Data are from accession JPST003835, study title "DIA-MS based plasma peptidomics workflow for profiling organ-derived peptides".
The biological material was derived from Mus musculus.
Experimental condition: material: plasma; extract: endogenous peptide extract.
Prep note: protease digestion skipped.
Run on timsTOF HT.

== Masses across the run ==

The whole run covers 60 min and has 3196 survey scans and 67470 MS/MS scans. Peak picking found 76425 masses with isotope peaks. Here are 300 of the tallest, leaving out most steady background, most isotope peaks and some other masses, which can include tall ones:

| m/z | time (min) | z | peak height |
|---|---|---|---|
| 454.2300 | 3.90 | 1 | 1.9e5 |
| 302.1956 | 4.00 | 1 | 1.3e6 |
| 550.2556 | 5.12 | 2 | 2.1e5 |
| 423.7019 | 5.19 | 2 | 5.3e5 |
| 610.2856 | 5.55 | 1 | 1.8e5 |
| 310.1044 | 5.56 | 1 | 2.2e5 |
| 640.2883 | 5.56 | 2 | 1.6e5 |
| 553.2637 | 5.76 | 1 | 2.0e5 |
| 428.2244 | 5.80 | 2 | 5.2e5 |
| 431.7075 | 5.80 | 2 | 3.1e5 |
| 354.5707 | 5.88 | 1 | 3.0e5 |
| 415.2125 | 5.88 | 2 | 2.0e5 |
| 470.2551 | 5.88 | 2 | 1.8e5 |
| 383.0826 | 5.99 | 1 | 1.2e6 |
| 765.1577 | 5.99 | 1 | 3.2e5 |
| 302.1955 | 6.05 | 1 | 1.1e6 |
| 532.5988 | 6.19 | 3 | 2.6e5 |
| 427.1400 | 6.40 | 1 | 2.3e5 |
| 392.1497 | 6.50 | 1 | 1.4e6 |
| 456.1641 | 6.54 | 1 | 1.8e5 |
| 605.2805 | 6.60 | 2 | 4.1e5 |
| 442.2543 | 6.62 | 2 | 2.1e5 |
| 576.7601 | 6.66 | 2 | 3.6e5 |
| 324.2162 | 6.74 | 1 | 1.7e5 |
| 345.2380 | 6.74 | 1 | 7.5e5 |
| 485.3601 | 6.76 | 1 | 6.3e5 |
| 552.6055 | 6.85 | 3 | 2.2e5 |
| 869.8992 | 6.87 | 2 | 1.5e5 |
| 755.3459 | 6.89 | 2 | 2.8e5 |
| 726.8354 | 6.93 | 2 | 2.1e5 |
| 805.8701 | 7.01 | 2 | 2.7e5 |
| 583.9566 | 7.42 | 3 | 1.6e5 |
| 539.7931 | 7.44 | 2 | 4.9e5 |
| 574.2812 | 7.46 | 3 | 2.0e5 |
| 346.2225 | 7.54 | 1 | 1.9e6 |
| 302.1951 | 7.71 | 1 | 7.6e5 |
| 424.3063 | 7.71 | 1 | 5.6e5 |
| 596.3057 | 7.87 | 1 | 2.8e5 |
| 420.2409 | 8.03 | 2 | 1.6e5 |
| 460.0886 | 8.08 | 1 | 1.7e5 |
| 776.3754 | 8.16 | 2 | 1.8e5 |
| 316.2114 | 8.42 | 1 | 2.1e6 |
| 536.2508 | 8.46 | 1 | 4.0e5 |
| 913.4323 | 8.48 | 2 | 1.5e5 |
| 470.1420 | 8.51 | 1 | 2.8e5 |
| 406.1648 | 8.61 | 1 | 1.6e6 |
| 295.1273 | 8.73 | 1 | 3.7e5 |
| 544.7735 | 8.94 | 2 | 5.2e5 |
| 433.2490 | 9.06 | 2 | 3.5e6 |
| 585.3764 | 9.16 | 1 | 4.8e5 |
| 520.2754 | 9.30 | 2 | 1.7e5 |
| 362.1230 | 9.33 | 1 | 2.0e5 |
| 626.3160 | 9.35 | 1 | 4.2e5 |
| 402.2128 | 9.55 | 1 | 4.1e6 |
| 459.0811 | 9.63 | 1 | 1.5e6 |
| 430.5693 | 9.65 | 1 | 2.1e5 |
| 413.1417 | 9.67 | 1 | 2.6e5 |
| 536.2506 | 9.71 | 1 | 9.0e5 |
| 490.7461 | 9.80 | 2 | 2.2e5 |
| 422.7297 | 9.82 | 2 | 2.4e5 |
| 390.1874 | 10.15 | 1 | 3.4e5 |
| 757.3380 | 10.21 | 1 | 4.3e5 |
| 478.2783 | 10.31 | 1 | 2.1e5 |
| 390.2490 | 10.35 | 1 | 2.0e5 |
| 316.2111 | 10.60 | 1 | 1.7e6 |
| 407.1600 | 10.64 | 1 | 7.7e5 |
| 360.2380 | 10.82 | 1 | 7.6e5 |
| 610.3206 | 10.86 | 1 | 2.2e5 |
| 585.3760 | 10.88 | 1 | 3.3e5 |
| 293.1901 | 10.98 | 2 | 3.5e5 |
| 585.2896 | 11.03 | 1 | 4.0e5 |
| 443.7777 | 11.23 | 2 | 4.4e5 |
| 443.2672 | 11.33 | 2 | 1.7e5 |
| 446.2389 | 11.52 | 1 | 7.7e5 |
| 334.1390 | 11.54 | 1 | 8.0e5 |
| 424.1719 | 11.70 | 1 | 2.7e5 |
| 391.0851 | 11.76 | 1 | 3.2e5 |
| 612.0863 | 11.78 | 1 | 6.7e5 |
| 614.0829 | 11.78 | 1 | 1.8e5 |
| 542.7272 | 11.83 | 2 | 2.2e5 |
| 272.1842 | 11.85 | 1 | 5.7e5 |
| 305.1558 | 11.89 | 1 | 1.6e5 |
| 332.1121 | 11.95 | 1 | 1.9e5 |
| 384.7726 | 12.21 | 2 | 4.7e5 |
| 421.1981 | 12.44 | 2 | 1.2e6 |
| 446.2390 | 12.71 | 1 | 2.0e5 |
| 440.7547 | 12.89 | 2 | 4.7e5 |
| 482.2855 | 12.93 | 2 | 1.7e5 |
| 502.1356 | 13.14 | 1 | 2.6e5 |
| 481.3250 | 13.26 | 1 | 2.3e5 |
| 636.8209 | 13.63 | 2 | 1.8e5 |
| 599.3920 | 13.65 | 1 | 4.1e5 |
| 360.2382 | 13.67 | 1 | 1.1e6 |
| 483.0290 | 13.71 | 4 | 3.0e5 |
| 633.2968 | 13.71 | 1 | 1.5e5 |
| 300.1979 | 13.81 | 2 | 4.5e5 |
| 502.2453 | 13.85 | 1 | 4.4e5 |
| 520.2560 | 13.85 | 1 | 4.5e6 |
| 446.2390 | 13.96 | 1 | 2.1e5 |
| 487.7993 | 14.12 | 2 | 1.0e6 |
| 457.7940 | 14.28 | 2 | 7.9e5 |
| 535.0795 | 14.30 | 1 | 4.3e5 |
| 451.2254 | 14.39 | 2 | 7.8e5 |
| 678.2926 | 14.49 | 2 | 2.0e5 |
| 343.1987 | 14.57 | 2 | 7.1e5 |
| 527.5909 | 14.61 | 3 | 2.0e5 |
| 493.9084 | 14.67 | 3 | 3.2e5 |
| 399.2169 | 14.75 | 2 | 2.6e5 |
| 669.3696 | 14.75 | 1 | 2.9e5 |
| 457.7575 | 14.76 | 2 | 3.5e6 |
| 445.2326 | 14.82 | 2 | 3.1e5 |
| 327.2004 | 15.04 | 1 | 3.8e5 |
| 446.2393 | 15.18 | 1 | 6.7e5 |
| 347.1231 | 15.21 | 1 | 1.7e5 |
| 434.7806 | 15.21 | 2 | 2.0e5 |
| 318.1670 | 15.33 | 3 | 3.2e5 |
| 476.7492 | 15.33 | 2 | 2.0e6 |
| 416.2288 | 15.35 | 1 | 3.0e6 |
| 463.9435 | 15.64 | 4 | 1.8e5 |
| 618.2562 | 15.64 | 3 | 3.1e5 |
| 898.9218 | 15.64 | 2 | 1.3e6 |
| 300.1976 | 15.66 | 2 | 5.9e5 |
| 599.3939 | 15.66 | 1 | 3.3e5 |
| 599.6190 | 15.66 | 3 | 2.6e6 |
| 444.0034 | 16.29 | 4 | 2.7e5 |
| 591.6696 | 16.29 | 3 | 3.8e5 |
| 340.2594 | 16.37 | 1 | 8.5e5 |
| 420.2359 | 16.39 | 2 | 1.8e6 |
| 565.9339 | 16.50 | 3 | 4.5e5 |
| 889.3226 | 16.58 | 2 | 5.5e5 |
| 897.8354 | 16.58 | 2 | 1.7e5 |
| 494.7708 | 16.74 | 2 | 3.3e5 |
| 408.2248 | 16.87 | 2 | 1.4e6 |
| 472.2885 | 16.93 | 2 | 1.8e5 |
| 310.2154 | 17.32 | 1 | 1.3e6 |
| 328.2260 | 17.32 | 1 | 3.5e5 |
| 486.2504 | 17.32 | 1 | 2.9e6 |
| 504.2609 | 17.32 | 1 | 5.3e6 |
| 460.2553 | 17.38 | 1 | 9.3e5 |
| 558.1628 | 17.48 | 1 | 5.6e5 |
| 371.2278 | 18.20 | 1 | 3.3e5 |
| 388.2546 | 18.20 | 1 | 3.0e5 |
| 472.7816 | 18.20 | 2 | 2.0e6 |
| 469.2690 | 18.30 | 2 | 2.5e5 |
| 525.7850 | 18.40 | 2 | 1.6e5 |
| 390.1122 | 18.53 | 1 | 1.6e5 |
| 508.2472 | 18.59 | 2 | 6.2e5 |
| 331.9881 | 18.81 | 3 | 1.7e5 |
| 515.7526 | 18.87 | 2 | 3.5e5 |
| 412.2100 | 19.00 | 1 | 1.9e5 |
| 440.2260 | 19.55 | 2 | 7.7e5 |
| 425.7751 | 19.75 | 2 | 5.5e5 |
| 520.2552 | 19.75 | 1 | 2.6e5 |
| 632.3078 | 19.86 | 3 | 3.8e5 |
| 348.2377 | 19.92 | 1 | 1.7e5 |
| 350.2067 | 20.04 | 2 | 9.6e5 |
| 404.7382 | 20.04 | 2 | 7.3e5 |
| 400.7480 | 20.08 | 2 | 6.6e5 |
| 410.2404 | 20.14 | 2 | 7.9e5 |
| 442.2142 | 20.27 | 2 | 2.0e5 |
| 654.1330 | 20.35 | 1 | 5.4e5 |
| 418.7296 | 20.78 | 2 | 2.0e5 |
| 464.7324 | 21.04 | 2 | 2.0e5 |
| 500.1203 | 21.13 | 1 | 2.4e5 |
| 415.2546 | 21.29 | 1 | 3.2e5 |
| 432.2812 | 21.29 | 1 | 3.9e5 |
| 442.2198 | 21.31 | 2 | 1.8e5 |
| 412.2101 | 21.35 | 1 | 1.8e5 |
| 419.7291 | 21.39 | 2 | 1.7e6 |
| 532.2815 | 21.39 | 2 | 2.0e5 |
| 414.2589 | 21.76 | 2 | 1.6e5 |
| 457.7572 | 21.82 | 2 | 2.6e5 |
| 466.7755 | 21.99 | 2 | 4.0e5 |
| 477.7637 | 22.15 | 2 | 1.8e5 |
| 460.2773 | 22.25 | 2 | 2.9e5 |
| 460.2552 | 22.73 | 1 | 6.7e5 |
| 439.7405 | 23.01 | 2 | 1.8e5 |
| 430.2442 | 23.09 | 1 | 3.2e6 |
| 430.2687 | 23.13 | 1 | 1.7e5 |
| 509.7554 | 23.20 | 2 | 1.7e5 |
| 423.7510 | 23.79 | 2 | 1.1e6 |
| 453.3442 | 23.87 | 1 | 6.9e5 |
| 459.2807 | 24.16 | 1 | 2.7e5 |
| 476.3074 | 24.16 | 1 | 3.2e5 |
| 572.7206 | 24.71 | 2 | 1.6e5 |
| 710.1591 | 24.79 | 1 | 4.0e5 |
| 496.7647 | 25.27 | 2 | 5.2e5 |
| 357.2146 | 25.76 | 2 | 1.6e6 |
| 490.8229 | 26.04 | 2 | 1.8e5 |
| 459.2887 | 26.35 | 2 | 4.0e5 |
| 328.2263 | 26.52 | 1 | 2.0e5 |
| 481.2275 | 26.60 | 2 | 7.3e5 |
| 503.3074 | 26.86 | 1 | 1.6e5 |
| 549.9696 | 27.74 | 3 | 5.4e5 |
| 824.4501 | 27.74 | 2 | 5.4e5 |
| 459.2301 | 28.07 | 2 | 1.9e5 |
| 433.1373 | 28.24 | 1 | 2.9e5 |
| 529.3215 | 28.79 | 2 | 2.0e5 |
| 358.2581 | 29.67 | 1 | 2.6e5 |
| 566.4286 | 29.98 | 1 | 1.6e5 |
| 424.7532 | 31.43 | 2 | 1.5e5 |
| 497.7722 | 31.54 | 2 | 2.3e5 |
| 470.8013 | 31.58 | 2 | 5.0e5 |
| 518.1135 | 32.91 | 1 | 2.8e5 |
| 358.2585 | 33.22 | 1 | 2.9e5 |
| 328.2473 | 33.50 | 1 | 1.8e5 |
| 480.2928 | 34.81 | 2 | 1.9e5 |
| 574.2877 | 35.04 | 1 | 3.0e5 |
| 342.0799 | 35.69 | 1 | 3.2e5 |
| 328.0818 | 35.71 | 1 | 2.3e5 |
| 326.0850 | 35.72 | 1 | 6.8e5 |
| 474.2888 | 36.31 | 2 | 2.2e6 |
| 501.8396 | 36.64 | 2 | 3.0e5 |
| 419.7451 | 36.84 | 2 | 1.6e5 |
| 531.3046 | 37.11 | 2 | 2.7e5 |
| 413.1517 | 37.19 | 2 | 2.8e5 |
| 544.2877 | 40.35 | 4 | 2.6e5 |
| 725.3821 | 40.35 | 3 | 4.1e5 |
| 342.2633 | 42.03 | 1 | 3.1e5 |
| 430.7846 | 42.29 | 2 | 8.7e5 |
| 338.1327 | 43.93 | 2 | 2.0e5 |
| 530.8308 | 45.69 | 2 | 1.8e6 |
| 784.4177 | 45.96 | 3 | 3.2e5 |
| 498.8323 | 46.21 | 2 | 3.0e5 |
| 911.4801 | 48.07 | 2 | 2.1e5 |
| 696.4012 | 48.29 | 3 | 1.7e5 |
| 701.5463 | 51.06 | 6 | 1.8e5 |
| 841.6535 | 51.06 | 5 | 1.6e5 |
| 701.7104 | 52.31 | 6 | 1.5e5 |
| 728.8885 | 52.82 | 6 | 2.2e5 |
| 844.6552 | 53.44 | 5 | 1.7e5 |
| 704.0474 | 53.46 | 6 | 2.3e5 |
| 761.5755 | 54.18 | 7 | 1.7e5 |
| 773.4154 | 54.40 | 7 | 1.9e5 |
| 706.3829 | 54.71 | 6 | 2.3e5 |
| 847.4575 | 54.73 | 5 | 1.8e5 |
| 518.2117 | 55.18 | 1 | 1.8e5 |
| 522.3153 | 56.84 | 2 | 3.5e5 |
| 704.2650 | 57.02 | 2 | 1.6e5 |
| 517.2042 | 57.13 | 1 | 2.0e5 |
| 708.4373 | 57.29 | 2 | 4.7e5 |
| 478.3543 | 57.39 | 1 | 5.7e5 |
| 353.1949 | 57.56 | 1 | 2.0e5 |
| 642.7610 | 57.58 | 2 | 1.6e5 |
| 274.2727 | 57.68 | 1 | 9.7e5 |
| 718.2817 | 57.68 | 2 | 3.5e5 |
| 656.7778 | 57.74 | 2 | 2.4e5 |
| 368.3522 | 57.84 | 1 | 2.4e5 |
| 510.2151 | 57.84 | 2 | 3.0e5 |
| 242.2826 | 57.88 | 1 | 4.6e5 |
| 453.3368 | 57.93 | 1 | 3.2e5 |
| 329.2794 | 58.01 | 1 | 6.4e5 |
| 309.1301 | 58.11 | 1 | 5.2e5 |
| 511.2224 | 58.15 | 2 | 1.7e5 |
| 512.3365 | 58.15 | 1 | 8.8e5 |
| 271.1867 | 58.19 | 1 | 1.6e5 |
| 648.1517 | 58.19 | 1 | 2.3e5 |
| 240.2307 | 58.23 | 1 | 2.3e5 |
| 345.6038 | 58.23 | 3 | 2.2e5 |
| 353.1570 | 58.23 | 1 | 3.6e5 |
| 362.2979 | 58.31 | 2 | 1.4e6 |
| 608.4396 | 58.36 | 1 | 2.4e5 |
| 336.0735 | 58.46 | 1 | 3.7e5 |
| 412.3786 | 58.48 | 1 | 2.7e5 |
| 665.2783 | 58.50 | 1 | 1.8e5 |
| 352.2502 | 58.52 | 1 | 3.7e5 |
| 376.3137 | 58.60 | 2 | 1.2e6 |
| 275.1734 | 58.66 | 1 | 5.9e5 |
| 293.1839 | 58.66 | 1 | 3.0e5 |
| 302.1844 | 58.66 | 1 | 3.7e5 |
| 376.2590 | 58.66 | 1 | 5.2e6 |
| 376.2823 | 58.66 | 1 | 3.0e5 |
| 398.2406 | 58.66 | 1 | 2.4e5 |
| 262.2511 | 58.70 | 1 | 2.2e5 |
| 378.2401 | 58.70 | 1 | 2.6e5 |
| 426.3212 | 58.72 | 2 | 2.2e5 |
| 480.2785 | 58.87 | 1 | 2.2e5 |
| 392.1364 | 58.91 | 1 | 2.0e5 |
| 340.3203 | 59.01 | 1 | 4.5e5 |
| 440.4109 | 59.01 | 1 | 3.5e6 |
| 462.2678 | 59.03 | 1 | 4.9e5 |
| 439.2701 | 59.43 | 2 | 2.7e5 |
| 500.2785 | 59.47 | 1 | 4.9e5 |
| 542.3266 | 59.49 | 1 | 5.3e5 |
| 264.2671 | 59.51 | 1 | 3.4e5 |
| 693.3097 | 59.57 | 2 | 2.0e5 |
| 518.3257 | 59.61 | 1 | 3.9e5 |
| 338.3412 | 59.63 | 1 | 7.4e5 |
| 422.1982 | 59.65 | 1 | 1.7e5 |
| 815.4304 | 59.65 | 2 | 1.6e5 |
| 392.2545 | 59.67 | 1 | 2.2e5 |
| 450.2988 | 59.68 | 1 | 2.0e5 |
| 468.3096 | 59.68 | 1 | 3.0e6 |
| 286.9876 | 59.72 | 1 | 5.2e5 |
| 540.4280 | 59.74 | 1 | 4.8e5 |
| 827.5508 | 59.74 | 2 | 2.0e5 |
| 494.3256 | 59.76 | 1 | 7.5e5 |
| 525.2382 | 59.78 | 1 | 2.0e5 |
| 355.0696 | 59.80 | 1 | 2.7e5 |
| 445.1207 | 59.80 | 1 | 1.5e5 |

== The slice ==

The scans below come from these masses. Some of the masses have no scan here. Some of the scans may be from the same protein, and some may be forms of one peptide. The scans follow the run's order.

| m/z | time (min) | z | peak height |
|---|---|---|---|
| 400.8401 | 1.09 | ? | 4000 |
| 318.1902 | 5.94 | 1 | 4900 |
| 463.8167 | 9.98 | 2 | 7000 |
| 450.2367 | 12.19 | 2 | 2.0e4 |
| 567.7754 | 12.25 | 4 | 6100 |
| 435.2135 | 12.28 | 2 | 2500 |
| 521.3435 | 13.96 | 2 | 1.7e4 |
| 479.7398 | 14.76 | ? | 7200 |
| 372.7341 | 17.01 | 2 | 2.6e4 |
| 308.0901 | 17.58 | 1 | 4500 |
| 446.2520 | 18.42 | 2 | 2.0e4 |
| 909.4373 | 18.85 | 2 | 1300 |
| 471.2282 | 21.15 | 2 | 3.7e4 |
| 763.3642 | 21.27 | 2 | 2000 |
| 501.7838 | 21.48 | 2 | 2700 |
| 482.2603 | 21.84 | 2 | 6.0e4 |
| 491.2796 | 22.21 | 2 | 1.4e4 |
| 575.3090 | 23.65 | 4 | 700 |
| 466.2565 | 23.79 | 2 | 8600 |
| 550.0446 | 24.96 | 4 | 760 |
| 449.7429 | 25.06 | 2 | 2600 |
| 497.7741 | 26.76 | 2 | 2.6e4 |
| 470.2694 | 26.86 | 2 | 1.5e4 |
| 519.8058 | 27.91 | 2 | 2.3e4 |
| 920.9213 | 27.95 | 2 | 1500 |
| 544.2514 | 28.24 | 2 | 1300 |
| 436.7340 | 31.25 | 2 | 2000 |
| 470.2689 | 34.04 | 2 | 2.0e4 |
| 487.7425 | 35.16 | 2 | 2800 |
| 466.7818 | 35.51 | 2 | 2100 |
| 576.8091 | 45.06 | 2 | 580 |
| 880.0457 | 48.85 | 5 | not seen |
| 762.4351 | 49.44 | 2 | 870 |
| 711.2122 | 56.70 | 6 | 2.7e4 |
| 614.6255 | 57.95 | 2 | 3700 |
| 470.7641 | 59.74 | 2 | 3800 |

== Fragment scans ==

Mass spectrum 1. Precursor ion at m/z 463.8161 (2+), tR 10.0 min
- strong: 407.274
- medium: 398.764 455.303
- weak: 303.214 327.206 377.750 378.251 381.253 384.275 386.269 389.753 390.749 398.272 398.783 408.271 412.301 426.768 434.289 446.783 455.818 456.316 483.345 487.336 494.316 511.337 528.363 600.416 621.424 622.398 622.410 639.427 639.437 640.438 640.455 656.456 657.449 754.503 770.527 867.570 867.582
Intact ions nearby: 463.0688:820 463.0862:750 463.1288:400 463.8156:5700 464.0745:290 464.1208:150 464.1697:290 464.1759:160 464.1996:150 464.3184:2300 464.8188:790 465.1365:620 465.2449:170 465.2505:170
Possible peptides:
#1 RGLLAKRL	secure
Fragment ions: 389.753 [b7-NH3^2+] | 398.272 [b7^2+] | 455.303 [prec-NH3^2+] | 487.336 [y4] | 494.316 [b5-NH3] | 511.337 [b5] | 600.416 [y5] | 621.424 [b6-H2O] | 622.398 [b6-NH3] | 639.427 [b6] | 770.527 [y7]

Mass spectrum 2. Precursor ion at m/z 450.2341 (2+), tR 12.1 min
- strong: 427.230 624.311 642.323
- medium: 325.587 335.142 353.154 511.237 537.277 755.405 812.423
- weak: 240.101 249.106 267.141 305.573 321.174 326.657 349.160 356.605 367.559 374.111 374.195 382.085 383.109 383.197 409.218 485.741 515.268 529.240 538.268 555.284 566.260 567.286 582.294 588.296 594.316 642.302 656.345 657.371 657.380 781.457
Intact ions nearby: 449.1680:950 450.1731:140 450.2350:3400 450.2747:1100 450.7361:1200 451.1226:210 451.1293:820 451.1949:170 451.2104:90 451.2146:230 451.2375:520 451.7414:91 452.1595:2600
Possible peptides:
#1 SGLSQHTGL	secure
Fragment ions: 353.154 [int. SQH] | 409.218 [y4-H2O] | 427.230 [y4] | 537.277 [y5-H2O] | 538.268 [y5-NH3] | 555.284 [y5] | 624.311 [y6-H2O] | 642.323 [y6] | 755.405 [y7] | 812.423 [y8]

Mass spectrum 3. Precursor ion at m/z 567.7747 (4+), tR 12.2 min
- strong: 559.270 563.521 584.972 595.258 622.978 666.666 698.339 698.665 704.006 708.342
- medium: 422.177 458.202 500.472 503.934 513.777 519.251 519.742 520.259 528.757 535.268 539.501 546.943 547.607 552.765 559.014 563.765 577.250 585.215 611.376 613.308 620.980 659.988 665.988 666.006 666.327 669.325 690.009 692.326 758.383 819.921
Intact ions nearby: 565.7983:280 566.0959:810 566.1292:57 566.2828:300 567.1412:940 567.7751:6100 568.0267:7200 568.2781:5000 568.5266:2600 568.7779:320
Possible peptides:
#1 GTNEDLEQRQFNKLGSASHH	probable
Fragment ions: 503.934 [y13^3+] | 546.943 [y14^3+] | 563.521 [prec-NH3^4+] | 577.250 [y6-H2O] | 595.258 [y6] | 613.308 [y11^2+] | 622.978 [y16^3+] | 665.988 [y17^3+] | 666.327 [y17^3+ iso1] | 666.666 [y17^3+ iso2] | 704.006 [y18^3+] | 708.342 [y7]

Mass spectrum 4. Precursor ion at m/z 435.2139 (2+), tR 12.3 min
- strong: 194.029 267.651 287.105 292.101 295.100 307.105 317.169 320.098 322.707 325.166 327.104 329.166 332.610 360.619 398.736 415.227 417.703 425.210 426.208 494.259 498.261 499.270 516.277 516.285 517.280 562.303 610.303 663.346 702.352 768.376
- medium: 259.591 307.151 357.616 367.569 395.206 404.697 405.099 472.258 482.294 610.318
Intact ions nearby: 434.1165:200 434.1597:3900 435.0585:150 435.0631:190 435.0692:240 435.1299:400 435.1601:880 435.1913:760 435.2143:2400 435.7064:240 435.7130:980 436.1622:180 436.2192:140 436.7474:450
Possible peptides:
#1 TGTKQFGM	probable
Fragment ions: 415.227 [int. GTKQ] | 426.208 [prec-H2O^2+] | 498.261 [b5-H2O] | 516.277 [b5] | 610.303 [y5] | 663.346 [b6] | 702.352 [b7-H2O] | 768.376 [y7]

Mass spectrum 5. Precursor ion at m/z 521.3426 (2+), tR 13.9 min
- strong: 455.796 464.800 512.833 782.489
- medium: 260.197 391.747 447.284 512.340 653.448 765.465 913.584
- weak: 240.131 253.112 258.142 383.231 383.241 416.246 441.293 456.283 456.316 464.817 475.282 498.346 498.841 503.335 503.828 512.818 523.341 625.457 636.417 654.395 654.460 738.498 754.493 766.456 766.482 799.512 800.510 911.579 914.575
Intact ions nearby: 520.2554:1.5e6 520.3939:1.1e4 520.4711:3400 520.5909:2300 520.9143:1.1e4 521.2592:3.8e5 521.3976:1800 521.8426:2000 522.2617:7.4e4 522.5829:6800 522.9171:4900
Possible peptides:
#1 KGVRVLEKL	secure
Fragment ions: 260.197 [y2] | 383.231 [b7-NH3^2+] | 391.747 [b7^2+] | 441.293 [b4] | 447.284 [b8-NH3^2+] | 455.796 [b8^2+] | 512.340 [prec-H2O^2+] | 512.833 [prec-NH3^2+] | 523.341 [b5-NH3] | 636.417 [b6-NH3] | 653.448 [b6] | 754.493 [a7] | 765.465 [b7-NH3] | 782.489 [b7] | 913.584 [y8]

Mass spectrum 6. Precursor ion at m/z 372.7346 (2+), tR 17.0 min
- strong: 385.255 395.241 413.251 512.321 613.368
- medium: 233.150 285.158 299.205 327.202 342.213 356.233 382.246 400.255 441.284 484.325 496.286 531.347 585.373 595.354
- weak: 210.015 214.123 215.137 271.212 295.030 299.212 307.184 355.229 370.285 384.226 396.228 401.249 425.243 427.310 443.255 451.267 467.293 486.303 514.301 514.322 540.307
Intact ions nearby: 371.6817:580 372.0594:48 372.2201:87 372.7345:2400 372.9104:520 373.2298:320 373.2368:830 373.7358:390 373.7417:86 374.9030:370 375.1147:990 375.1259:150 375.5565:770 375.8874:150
Possible peptides:
#1 GGVKAVTL	probable
Fragment ions: 214.123 [b3] | 215.137 [y2-H2O] | 233.150 [y2] | 307.184 [b7^2+] | 342.213 [b4] | 385.255 [a5] | 395.241 [b5-H2O] | 396.228 [b5-NH3] | 400.255 [int. KAVT] | 413.251 [b5] | 484.325 [a6] | 512.321 [b6] | 514.322 [y5-NH3] | 531.347 [y5] | 585.373 [a7] | 595.354 [b7-H2O] | 613.368 [b7]

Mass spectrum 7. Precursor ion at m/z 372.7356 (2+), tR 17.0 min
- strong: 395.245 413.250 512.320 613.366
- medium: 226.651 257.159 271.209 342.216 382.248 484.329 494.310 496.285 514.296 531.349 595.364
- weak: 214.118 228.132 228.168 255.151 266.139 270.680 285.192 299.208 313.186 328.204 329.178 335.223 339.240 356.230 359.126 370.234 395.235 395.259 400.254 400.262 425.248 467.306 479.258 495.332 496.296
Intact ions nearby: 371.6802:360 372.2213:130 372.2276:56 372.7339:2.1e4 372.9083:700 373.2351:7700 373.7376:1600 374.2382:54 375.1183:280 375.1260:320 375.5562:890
Same precursor as scan 6 and at about the same time. Recurring here: that scan's b3, b4, b5, b6, b7 and y5.
Possible peptides:
#1 GGVKAVTL	secure
Fragment ions: 214.118 [b3] | 285.192 [int. GVK] | 299.208 [int. VKA] | 342.216 [b4] | 356.230 [int. GVKA] | 395.235 [b5-H2O] | 400.254 [int. KAVT] | 413.250 [b5] | 494.310 [b6-H2O] | 512.320 [b6] | 531.349 [y5] | 613.366 [b7]

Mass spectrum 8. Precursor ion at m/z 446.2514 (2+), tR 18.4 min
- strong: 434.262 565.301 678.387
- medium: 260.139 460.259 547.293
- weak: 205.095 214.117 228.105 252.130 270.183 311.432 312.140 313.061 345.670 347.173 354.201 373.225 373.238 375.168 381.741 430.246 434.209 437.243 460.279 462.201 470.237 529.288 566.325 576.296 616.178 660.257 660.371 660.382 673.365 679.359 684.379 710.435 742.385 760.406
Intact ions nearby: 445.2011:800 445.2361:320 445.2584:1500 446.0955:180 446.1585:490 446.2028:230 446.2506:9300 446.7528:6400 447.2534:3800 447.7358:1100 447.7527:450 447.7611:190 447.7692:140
Possible peptides:
#1 GGVIMKSSI	secure
Fragment ions: 214.117 [b3] | 270.183 [int. GVI] | 347.173 [int. MKS] | 373.225 [int. IMK] | 434.209 [int. MKSS] | 434.262 [y4] | 437.243 [prec-H2O^2+] | 460.259 [int. IMKS] | 547.293 [y5-H2O] | 565.301 [y5] | 660.371 [y6-H2O] | 673.365 [b7] | 678.387 [y6] | 742.385 [b8-H2O] | 760.406 [b8]

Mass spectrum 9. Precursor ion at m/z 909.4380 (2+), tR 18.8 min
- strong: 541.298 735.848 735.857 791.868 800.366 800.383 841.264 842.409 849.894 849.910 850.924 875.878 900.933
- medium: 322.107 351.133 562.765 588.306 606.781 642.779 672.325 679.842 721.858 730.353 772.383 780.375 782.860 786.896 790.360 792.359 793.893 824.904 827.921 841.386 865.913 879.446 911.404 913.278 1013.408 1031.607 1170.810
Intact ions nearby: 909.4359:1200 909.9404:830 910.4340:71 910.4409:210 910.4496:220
Possible peptides:
#1 (+42.01)-AGKELKQCQQQADEVT	probable
Fragment ions: 541.298 [b5] | 735.857 [b13^2+] | 790.360 [y7] | 791.868 [b14-NH3^2+] | 800.383 [b14^2+] | 841.386 [b15-NH3^2+] | 849.910 [b15^2+] | 900.933 [prec-NH3^2+]

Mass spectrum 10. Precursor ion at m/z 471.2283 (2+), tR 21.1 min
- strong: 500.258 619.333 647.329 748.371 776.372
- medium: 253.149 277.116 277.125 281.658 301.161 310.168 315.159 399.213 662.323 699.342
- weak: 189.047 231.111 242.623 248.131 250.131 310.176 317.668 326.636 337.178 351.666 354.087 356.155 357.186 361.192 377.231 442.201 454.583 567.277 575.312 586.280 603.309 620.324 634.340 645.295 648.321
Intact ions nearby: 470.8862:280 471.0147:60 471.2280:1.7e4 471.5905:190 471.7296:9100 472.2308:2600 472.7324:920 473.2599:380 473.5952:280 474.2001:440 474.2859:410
Possible peptides:
#1 GGQRTFEF	secure
Fragment ions: 277.116 [y2-H2O] | 315.159 [b6-H2O^2+] | 399.213 [b4] | 442.201 [y3] | 500.258 [b5] | 619.333 [a6] | 647.329 [b6] | 699.342 [y5] | 776.372 [b7]

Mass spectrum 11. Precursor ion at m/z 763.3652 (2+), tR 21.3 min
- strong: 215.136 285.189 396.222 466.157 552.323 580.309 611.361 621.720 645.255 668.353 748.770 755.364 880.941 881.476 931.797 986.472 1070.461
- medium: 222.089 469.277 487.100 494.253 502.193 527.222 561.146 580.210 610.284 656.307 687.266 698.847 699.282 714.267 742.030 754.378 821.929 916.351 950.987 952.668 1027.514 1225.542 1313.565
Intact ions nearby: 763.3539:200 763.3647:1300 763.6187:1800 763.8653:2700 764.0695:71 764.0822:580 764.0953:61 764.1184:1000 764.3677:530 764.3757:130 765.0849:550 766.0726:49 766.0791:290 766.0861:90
Possible peptides:
#1 NEEGAGSSPSPGLQPV	uncertain
Fragment ions: 215.136 [y2] | 645.255 [b7] | 714.267 [b8-H2O] | 881.476 [y9] | 916.351 [b10]

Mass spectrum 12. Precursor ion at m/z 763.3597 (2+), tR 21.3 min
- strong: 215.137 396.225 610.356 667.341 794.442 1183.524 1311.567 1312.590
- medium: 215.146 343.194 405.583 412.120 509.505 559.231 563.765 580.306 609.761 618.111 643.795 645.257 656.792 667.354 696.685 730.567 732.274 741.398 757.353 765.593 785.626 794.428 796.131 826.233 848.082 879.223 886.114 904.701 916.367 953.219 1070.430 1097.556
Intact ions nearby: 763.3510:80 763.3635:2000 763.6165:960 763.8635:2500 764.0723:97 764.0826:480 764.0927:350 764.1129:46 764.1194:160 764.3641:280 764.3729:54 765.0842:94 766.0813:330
Possible peptides:
#1 NEEGAGSSPSPGLQPV	probable
Fragment ions: 215.137 [y2] | 343.194 [y3] | 396.225 [int. PGLQ] | 580.306 [int. PSPGLQ] | 610.356 [y6] | 645.257 [b7] | 732.274 [b8] | 794.442 [y8] | 916.367 [b10] | 1070.430 [b12] | 1183.524 [b13] | 1311.567 [b14]

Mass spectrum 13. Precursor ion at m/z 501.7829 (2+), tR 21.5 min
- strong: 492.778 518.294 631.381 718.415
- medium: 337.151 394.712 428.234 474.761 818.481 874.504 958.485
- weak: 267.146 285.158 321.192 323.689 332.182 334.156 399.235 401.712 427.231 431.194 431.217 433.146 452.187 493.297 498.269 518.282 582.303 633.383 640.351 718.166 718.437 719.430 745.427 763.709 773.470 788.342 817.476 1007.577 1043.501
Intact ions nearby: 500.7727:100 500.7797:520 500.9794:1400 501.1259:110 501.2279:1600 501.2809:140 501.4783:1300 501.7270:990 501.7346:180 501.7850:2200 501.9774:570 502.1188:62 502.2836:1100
Possible peptides:
#1 QGVSITREL	secure
Fragment ions: 267.146 [b3-H2O] | 285.158 [b3] | 399.235 [y3-H2O] | 427.231 [b8-H2O^2+] | 492.778 [prec-H2O^2+] | 518.294 [y4] | 631.381 [y5] | 718.415 [y6] | 817.476 [y7] | 874.504 [y8]

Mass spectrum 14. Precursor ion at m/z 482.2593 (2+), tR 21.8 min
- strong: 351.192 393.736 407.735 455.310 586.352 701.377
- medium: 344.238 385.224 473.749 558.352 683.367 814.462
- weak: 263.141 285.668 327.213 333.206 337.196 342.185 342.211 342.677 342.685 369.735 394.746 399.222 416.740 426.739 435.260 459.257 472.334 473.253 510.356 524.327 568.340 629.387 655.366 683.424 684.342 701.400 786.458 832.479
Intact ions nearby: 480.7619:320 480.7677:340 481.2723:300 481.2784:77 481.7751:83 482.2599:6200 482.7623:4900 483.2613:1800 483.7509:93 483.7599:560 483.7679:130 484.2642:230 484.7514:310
Possible peptides:
#1 RGLKMDLM	probable
Fragment ions: 263.141 [y2] | 327.213 [b3] | 342.185 [b6-H2O^2+] | 342.677 [b6-NH3^2+] | 351.192 [b6^2+] | 399.222 [b7-NH3^2+] | 407.735 [b7^2+] | 455.310 [b4] | 473.253 [prec-H2O^2+] | 473.749 [prec-NH3^2+] | 558.352 [a5] | 568.340 [b5-H2O] | 586.352 [b5] | 683.367 [b6-H2O] | 701.377 [b6] | 814.462 [b7]

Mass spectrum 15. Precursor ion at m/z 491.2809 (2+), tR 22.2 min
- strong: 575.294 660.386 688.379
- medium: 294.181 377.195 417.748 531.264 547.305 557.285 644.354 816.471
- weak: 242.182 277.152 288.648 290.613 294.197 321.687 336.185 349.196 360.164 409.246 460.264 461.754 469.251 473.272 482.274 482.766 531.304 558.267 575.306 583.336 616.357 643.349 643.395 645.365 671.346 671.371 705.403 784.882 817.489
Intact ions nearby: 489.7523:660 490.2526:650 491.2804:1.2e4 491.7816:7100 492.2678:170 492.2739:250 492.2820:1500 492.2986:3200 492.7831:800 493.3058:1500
Possible peptides:
#1 RGYPTIKF	uncertain
#2 RGYPTLKF	uncertain
Fragment ions (best match): 277.152 [y2-NH3] | 294.181 [y2] | 349.196 [a3] | 360.164 [b3-NH3] | 377.195 [b3] | 482.274 [prec-H2O^2+] | 482.766 [prec-NH3^2+] | 557.285 [b5-H2O] | 558.267 [b5-NH3] | 575.294 [b5] | 660.386 [a6] | 671.346 [b6-NH3] | 688.379 [b6] | 816.471 [b7]

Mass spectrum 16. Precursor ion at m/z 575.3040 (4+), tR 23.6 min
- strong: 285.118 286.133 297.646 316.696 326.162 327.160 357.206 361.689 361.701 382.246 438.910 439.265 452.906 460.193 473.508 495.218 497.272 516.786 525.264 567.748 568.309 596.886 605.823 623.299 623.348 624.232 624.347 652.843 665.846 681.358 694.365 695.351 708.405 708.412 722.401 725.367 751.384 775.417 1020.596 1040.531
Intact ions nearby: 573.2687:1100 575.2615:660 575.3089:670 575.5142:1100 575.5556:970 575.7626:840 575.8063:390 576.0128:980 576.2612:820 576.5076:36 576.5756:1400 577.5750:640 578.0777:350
Possible peptides:
#1 RNWHGVPGKVDAAMAGRIYVT	probable
Fragment ions: 297.646 [b4^2+] | 326.162 [b5^2+] | 516.786 [b9^2+] | 708.405 [y6] | 751.384 [b14-H2O^2+] | 1040.531 [b19^2+]

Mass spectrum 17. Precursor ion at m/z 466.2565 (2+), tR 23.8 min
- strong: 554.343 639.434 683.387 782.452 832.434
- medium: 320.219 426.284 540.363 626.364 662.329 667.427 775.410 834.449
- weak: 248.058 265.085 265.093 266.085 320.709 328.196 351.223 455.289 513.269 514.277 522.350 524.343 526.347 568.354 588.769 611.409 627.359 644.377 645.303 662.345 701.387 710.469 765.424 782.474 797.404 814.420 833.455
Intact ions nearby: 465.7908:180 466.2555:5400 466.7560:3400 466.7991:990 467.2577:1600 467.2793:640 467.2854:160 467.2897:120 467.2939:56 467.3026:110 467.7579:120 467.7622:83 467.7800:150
Possible peptides:
#1 VGLRQLDM	secure
Fragment ions: 265.085 [y2] | 426.284 [b4] | 526.347 [a5] | 554.343 [b5] | 639.434 [a6] | 645.303 [y5-NH3] | 662.329 [y5] | 667.427 [b6] | 765.424 [b7-NH3] | 775.410 [y6] | 782.452 [b7] | 814.420 [y7-H2O] | 832.434 [y7]

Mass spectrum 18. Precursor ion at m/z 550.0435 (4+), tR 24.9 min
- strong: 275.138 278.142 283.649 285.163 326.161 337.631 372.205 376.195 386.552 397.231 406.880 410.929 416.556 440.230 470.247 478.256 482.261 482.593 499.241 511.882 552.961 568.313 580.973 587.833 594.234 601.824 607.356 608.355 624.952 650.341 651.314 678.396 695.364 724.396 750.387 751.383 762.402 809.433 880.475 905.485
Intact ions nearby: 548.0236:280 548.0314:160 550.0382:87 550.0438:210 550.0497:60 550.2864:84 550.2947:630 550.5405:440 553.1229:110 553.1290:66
Possible peptides:
#1 RNWHGVPGKVDAAMAGRIYV	probable
Fragment ions: 326.161 [b5^2+] | 568.313 [int. PGKVDA] | 580.973 [y17^3+] | 607.356 [y5] | 650.341 [b12-H2O^2+] | 651.314 [b5] | 678.396 [y6] | 724.396 [y14^2+] | 750.387 [b6] | 751.383 [b14-H2O^2+] | 809.433 [y7] | 880.475 [y8]

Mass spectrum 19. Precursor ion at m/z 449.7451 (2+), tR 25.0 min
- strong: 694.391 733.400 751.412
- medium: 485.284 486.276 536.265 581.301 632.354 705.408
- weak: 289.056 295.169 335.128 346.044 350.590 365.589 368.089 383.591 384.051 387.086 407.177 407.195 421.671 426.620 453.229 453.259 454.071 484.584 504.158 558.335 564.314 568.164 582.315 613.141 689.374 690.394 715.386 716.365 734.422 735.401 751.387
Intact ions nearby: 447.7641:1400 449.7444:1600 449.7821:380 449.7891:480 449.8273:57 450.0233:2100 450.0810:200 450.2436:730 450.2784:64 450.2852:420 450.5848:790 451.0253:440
Possible peptides:
#1 FGIRTGTF	secure
Fragment ions: 407.195 [y4-H2O] | 581.301 [y5] | 632.354 [b6] | 694.391 [y6] | 705.408 [a7] | 715.386 [b7-H2O] | 733.400 [b7] | 751.412 [y7]

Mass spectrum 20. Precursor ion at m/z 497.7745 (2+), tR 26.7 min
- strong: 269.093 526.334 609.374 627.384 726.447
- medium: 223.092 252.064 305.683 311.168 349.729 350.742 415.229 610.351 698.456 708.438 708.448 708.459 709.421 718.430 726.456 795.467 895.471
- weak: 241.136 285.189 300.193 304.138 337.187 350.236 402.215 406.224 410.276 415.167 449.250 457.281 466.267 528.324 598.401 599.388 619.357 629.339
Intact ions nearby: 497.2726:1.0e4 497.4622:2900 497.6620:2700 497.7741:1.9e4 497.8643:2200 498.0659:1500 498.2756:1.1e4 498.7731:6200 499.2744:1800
Possible peptides:
#1 VGLKQTVCF	secure
Fragment ions: 269.093 [y2] | 305.683 [b6-NH3^2+] | 406.224 [b8-H2O^2+] | 415.229 [b8^2+] | 526.334 [b5] | 599.388 [a6] | 609.374 [b6-H2O] | 610.351 [b6-NH3] | 627.384 [b6] | 698.456 [a7] | 708.438 [b7-H2O] | 709.421 [b7-NH3] | 726.447 [b7] | 895.471 [y8]

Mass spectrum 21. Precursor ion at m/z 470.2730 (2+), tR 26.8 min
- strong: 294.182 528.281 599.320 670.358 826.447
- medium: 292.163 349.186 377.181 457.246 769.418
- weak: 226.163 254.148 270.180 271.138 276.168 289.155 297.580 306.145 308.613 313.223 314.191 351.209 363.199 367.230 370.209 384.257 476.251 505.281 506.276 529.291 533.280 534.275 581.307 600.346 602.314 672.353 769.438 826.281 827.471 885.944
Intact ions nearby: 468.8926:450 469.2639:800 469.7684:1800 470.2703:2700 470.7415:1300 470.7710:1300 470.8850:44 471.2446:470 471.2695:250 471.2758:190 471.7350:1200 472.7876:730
Possible peptides:
#1 LGVAAAYKF	probable
Fragment ions: 270.180 [b3] | 292.163 [int. YK] | 294.182 [y2] | 306.145 [int. AAY] | 377.181 [int. AAAY] | 457.246 [y3] | 528.281 [y4] | 599.320 [y5] | 670.358 [y6] | 769.418 [y7] | 826.447 [y8]

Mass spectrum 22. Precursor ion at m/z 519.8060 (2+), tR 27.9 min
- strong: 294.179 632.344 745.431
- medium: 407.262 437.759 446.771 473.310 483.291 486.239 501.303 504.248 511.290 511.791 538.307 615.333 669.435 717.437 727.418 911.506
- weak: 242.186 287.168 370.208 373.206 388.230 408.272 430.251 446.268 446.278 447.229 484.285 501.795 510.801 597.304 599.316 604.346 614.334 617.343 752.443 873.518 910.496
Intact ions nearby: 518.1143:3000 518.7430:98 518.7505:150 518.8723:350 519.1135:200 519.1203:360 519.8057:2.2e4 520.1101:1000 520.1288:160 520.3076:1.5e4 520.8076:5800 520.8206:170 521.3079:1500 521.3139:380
Possible peptides:
#1 KGTTLMIKF	secure
Fragment ions: 242.186 [int. IK] | 287.168 [b3] | 294.179 [y2] | 370.208 [b4-H2O] | 373.206 [int. GTTL] | 407.262 [y3] | 447.229 [int. TTLM] | 473.310 [a5] | 483.291 [b5-H2O] | 484.285 [b5-NH3] | 501.303 [b5] | 510.801 [prec-H2O^2+] | 511.290 [prec-NH3^2+] | 538.307 [y4] | 604.346 [a6] | 614.334 [b6-H2O] | 632.344 [b6] | 727.418 [b7-H2O] | 745.431 [b7] | 752.443 [y6] | 873.518 [b8] | 910.496 [y8]

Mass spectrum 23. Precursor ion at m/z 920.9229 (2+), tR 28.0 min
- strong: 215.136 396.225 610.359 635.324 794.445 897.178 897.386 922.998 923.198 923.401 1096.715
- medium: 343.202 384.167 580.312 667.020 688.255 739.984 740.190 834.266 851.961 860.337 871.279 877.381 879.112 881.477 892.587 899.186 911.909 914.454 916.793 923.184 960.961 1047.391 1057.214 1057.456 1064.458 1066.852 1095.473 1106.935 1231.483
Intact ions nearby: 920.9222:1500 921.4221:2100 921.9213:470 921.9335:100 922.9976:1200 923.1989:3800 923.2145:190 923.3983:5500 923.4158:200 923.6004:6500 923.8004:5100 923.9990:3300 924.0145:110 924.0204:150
Relative to scan 12, the neutral mass is about 315.13 Da heavier. Shared peaks include scan 12's y2, y3, y6 and y8. Shifted by that mass: that scan's b8 to 1047.391 (b10 here), b10 to 1231.483 (b12 here).
Possible peptides:
#1 EWNEEGAGSSPSPGLQPV	probable
Fragment ions: 215.136 [y2] | 343.202 [y3] | 396.225 [int. PGLQ] | 580.312 [int. PSPGLQ] | 610.359 [y6] | 688.255 [b5] | 794.445 [y8] | 881.477 [y9] | 911.909 [prec-H2O^2+] | 1047.391 [b10] | 1231.483 [b12]

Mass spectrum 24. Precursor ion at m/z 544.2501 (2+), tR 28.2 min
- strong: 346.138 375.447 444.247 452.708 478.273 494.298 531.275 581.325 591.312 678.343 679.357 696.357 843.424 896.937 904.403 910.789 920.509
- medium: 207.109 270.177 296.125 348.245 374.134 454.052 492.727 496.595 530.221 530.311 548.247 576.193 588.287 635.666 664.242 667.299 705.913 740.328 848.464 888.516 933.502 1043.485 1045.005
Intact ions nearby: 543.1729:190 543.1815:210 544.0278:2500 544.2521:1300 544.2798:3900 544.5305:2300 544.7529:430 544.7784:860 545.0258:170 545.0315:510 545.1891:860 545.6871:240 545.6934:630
Possible peptides:
#1 EDFDSKLSF	probable
Fragment ions: 374.134 [b3-H2O] | 444.247 [int. DSKL] | 452.708 [b8-H2O^2+] | 494.298 [y4] | 576.193 [b5-H2O] | 581.325 [y5] | 678.343 [y6-H2O] | 696.357 [y6] | 843.424 [y7] | 904.403 [b8-H2O]

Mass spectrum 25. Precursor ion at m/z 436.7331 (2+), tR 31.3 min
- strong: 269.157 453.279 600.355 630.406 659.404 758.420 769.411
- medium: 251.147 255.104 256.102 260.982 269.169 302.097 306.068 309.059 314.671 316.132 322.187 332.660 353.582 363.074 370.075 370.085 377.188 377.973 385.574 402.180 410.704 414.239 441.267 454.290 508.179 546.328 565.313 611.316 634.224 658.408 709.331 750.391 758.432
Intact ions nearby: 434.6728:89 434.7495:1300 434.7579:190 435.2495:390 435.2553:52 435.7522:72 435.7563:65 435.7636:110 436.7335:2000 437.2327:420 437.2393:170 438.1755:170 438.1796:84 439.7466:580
Possible peptides:
#1 NGTFAIHL	secure
Fragment ions: 255.104 [b3-H2O] | 269.157 [y2] | 322.187 [int. AIH] | 402.180 [b4-H2O] | 453.279 [y4] | 600.355 [y5] | 758.420 [y7]

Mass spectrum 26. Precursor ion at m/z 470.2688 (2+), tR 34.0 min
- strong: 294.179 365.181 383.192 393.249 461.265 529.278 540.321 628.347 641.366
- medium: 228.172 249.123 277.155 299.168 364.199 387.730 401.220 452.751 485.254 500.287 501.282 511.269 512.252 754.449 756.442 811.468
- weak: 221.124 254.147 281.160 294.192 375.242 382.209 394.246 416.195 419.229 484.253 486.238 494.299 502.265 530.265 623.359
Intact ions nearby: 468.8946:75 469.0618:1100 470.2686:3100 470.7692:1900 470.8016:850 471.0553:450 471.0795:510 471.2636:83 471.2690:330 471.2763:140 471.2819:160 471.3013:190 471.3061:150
Possible peptides:
#1 QGITFVKF	secure
Fragment ions: 228.172 [int. VK] | 249.123 [int. TF] | 277.155 [y2-NH3] | 281.160 [b3-H2O] | 294.179 [y2] | 299.168 [b3] | 382.209 [b4-H2O] | 383.192 [b4-NH3] | 387.730 [b7^2+] | 393.249 [y3] | 419.229 [int. GITF] | 461.265 [prec-H2O^2+] | 529.278 [b5-H2O] | 530.265 [b5-NH3] | 540.321 [y4] | 623.359 [y5-H2O] | 628.347 [b6-H2O] | 641.366 [y5] | 754.449 [y6] | 756.442 [b7-H2O] | 811.468 [y7]

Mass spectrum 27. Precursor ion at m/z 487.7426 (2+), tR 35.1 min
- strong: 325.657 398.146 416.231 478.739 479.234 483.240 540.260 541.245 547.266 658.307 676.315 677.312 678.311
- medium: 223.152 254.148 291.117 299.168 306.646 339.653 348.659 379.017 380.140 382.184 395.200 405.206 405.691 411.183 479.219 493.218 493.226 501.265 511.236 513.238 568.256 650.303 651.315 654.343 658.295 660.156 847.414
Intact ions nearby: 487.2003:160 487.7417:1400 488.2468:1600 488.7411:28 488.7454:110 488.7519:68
Possible peptides:
#1 QGIEMHLF	secure
Fragment ions: 299.168 [b3] | 339.653 [b6-H2O^2+] | 348.659 [b6^2+] | 380.140 [int. EMH-H2O] | 395.200 [y6^2+] | 398.146 [int. EMH] | 405.206 [b7^2+] | 411.183 [b4-NH3] | 416.231 [y3] | 478.739 [prec-H2O^2+] | 479.234 [prec-NH3^2+] | 541.245 [b5-H2O] | 547.266 [y4] | 658.307 [y5-H2O] | 676.315 [y5] | 678.311 [b6-H2O]

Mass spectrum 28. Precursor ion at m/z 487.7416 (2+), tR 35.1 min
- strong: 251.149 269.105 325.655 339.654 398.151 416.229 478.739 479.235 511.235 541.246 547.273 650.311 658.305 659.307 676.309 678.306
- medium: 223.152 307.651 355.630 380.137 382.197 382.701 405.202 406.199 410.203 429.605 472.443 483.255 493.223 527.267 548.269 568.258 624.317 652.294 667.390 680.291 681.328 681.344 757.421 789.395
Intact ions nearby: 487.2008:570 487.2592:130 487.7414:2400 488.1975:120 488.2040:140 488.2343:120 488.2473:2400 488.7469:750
Same precursor as scan 27 and at about the same time. The peaks in common include that scan's b7^2+, y3, y4 and y5.
Possible peptides:
#1 QGIEMHLF	secure
Fragment ions: 251.149 [int. HL] | 269.105 [int. MH] | 339.654 [b6-H2O^2+] | 380.137 [int. EMH-H2O] | 398.151 [int. EMH] | 405.202 [b7^2+] | 410.203 [b4-H2O] | 416.229 [y3] | 478.739 [prec-H2O^2+] | 511.235 [int. IEMH] | 541.246 [b5-H2O] | 547.273 [y4] | 658.305 [y5-H2O] | 676.309 [y5] | 678.306 [b6-H2O] | 789.395 [y6]

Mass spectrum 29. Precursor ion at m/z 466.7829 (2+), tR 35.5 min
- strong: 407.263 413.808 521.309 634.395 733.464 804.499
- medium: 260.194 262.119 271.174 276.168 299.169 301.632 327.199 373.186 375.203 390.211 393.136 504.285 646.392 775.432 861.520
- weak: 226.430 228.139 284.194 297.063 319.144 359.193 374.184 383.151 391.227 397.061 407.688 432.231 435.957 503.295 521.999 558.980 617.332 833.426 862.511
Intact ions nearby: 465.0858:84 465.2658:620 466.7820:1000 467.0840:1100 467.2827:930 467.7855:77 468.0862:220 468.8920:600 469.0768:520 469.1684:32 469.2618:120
Possible peptides:
#1 AGAVLNFKL	secure
Fragment ions: 260.194 [y2] | 262.119 [int. NF] | 276.168 [int. FK] | 299.169 [b4] | 375.203 [int. LNF] | 390.211 [int. NFK] | 407.263 [y3] | 503.295 [y4-H2O] | 504.285 [y4-NH3] | 521.309 [y4] | 634.395 [y5] | 733.464 [y6] | 804.499 [y7] | 861.520 [y8]

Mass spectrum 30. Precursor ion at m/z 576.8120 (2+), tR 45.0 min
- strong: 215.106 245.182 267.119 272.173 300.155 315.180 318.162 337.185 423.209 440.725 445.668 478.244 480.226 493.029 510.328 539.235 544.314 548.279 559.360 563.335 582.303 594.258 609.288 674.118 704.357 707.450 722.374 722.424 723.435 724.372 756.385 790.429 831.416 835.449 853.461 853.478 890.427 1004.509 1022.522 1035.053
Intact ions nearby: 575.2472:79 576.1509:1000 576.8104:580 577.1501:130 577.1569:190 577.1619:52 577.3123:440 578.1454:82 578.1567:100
Possible peptides:
#1 EGLMYKWLL	probable
Fragment ions: 300.155 [b3] | 423.209 [int. MYK] | 478.244 [int. YKW] | 559.360 [y4] | 594.258 [b5] | 609.288 [int. MYKW] | 722.424 [y5] | 853.461 [y6] | 890.427 [b7-H2O]

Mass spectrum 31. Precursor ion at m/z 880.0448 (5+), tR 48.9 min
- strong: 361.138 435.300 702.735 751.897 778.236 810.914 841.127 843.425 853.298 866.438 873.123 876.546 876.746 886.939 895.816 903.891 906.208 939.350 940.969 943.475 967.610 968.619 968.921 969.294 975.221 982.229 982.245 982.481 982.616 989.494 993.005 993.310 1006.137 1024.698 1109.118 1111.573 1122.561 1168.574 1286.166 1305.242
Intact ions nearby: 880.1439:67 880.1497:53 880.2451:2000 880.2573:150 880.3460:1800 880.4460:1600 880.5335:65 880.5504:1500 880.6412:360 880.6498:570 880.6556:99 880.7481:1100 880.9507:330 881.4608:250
Possible peptides: not identified

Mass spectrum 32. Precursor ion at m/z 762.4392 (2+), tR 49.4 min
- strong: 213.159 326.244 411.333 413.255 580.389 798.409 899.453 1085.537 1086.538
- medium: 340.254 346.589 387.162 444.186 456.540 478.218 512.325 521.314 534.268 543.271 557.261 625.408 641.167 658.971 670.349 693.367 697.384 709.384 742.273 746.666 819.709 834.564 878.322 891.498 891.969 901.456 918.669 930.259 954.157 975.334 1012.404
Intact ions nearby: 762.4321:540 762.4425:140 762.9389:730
Possible peptides:
#1 VLLLWTGALLGHGSS	probable
Fragment ions: 213.159 [b2] | 326.244 [b3] | 387.162 [y4] | 413.255 [int. LLW] | 444.186 [y5] | 534.268 [y11-H2O^2+] | 543.271 [y11^2+] | 557.261 [y6] | 625.408 [b5] | 670.349 [y7] | 798.409 [y9] | 899.453 [y10] | 1085.537 [y11] | 1086.538 [y11 iso1]

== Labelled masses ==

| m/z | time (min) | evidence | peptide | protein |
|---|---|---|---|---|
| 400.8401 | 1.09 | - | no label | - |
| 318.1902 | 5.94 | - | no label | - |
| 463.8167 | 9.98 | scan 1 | RGLLAKRL | Cox6c |
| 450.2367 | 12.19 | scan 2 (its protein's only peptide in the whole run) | SGLSQHTGL | Pi4ka (rests on one peptide) |
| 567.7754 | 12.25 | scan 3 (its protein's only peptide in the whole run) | GTNEDLEQRQFNKLGSASHH | Gast (rests on one peptide) |
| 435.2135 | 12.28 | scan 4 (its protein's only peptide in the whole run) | TGTKQFGM | Lonrf1 (rests on one peptide) |
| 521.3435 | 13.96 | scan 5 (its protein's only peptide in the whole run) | KGVRVLEKL | Actr2 (rests on one peptide) |
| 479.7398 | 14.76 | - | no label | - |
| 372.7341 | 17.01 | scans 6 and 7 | GGVKAVTL | Uba1 (or a close relative) |
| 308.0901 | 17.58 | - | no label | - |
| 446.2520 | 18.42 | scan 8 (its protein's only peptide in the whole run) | GGVIMKSSI | Slco1b2 (rests on one peptide) |
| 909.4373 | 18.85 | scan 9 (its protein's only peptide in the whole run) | (+42.01)-AGKELKQCQQQADEVT | Vamp5 (rests on one peptide) |
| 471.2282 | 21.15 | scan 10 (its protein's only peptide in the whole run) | GGQRTFEF | Pdcd2l (rests on one peptide) |
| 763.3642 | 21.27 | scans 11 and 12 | NEEGAGSSPSPGLQPV | Serpinf1 |
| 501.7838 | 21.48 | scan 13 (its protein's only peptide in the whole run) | QGVSITREL | Irak2 (rests on one peptide) |
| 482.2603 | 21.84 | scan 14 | RGLKMDLM | Elovl3 |
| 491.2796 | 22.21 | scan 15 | RGYPTIKF (I or L uncertain) | Txndc5 (or a close relative) |
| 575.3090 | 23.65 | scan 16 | RNWHGVPGKVDAAMAGRIYVT | Vtn |
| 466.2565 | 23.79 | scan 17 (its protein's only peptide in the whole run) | VGLRQLDM | Fam89b (or a close relative) (rests on one peptide) |
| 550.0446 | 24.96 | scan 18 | RNWHGVPGKVDAAMAGRIYV | Vtn |
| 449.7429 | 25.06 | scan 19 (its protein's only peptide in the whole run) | FGIRTGTF | Rnf103 (rests on one peptide) |
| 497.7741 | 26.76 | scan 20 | VGLKQTVCF | Elovl3 |
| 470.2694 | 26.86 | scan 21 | LGVAAAYKF | Cox6c |
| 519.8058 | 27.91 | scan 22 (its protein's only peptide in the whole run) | KGTTLMIKF | Trappc5 (rests on one peptide) |
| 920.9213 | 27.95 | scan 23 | EWNEEGAGSSPSPGLQPV | Serpinf1 |
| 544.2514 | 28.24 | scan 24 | EDFDSKLSF | Efhd2 |
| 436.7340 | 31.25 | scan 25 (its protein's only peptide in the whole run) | NGTFAIHL | Serpinb9f (rests on one peptide) |
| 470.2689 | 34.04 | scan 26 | QGITFVKF | Txndc5 |
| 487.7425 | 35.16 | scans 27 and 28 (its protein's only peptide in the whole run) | QGIEMHLF | Sntb2 (rests on one peptide) |
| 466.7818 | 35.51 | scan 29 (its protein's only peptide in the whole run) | AGAVLNFKL | Smim7 (rests on one peptide) |
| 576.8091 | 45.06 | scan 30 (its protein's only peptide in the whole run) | EGLMYKWLL | Lpgat1 (rests on one peptide) |
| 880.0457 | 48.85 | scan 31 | no label | - |
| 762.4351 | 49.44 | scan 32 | VLLLWTGALLGHGSS | Serpinf1 |
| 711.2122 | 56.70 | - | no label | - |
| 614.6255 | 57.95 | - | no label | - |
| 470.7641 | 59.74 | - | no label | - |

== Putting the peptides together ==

- Scans 1 and 21: 2 peptides of Cytochrome c oxidase subunit 6C (Cox6c, Q9CPQ1). These scans cover residues 13-20 and 32-40 of its 76 residues.
- Scans 12, 23 and 32: 3 peptides of Pigment epithelium-derived factor (Serpinf1, P97298). These scans cover residues 5-19 and 362-379 of its 417 residues. Scan 11 may belong here too.
- Scans 14 and 20: 2 peptides of Very long chain fatty acid elongase 3 (Elovl3, O35949). These scans cover residues 9-16 and 97-105 of its 271 residues.
- Scans 15 and 26: 2 peptides of Thioredoxin domain-containing protein 5 (Txndc5, Q91W90). These scans cover residues 120-127 and 323-330 of its 417 residues. 1 of the peptides could also come from a close relative.
- Scans 16 and 18: 2 peptides of Vitronectin (Vtn, P29788). These scans cover residues 336-356 of its 478 residues.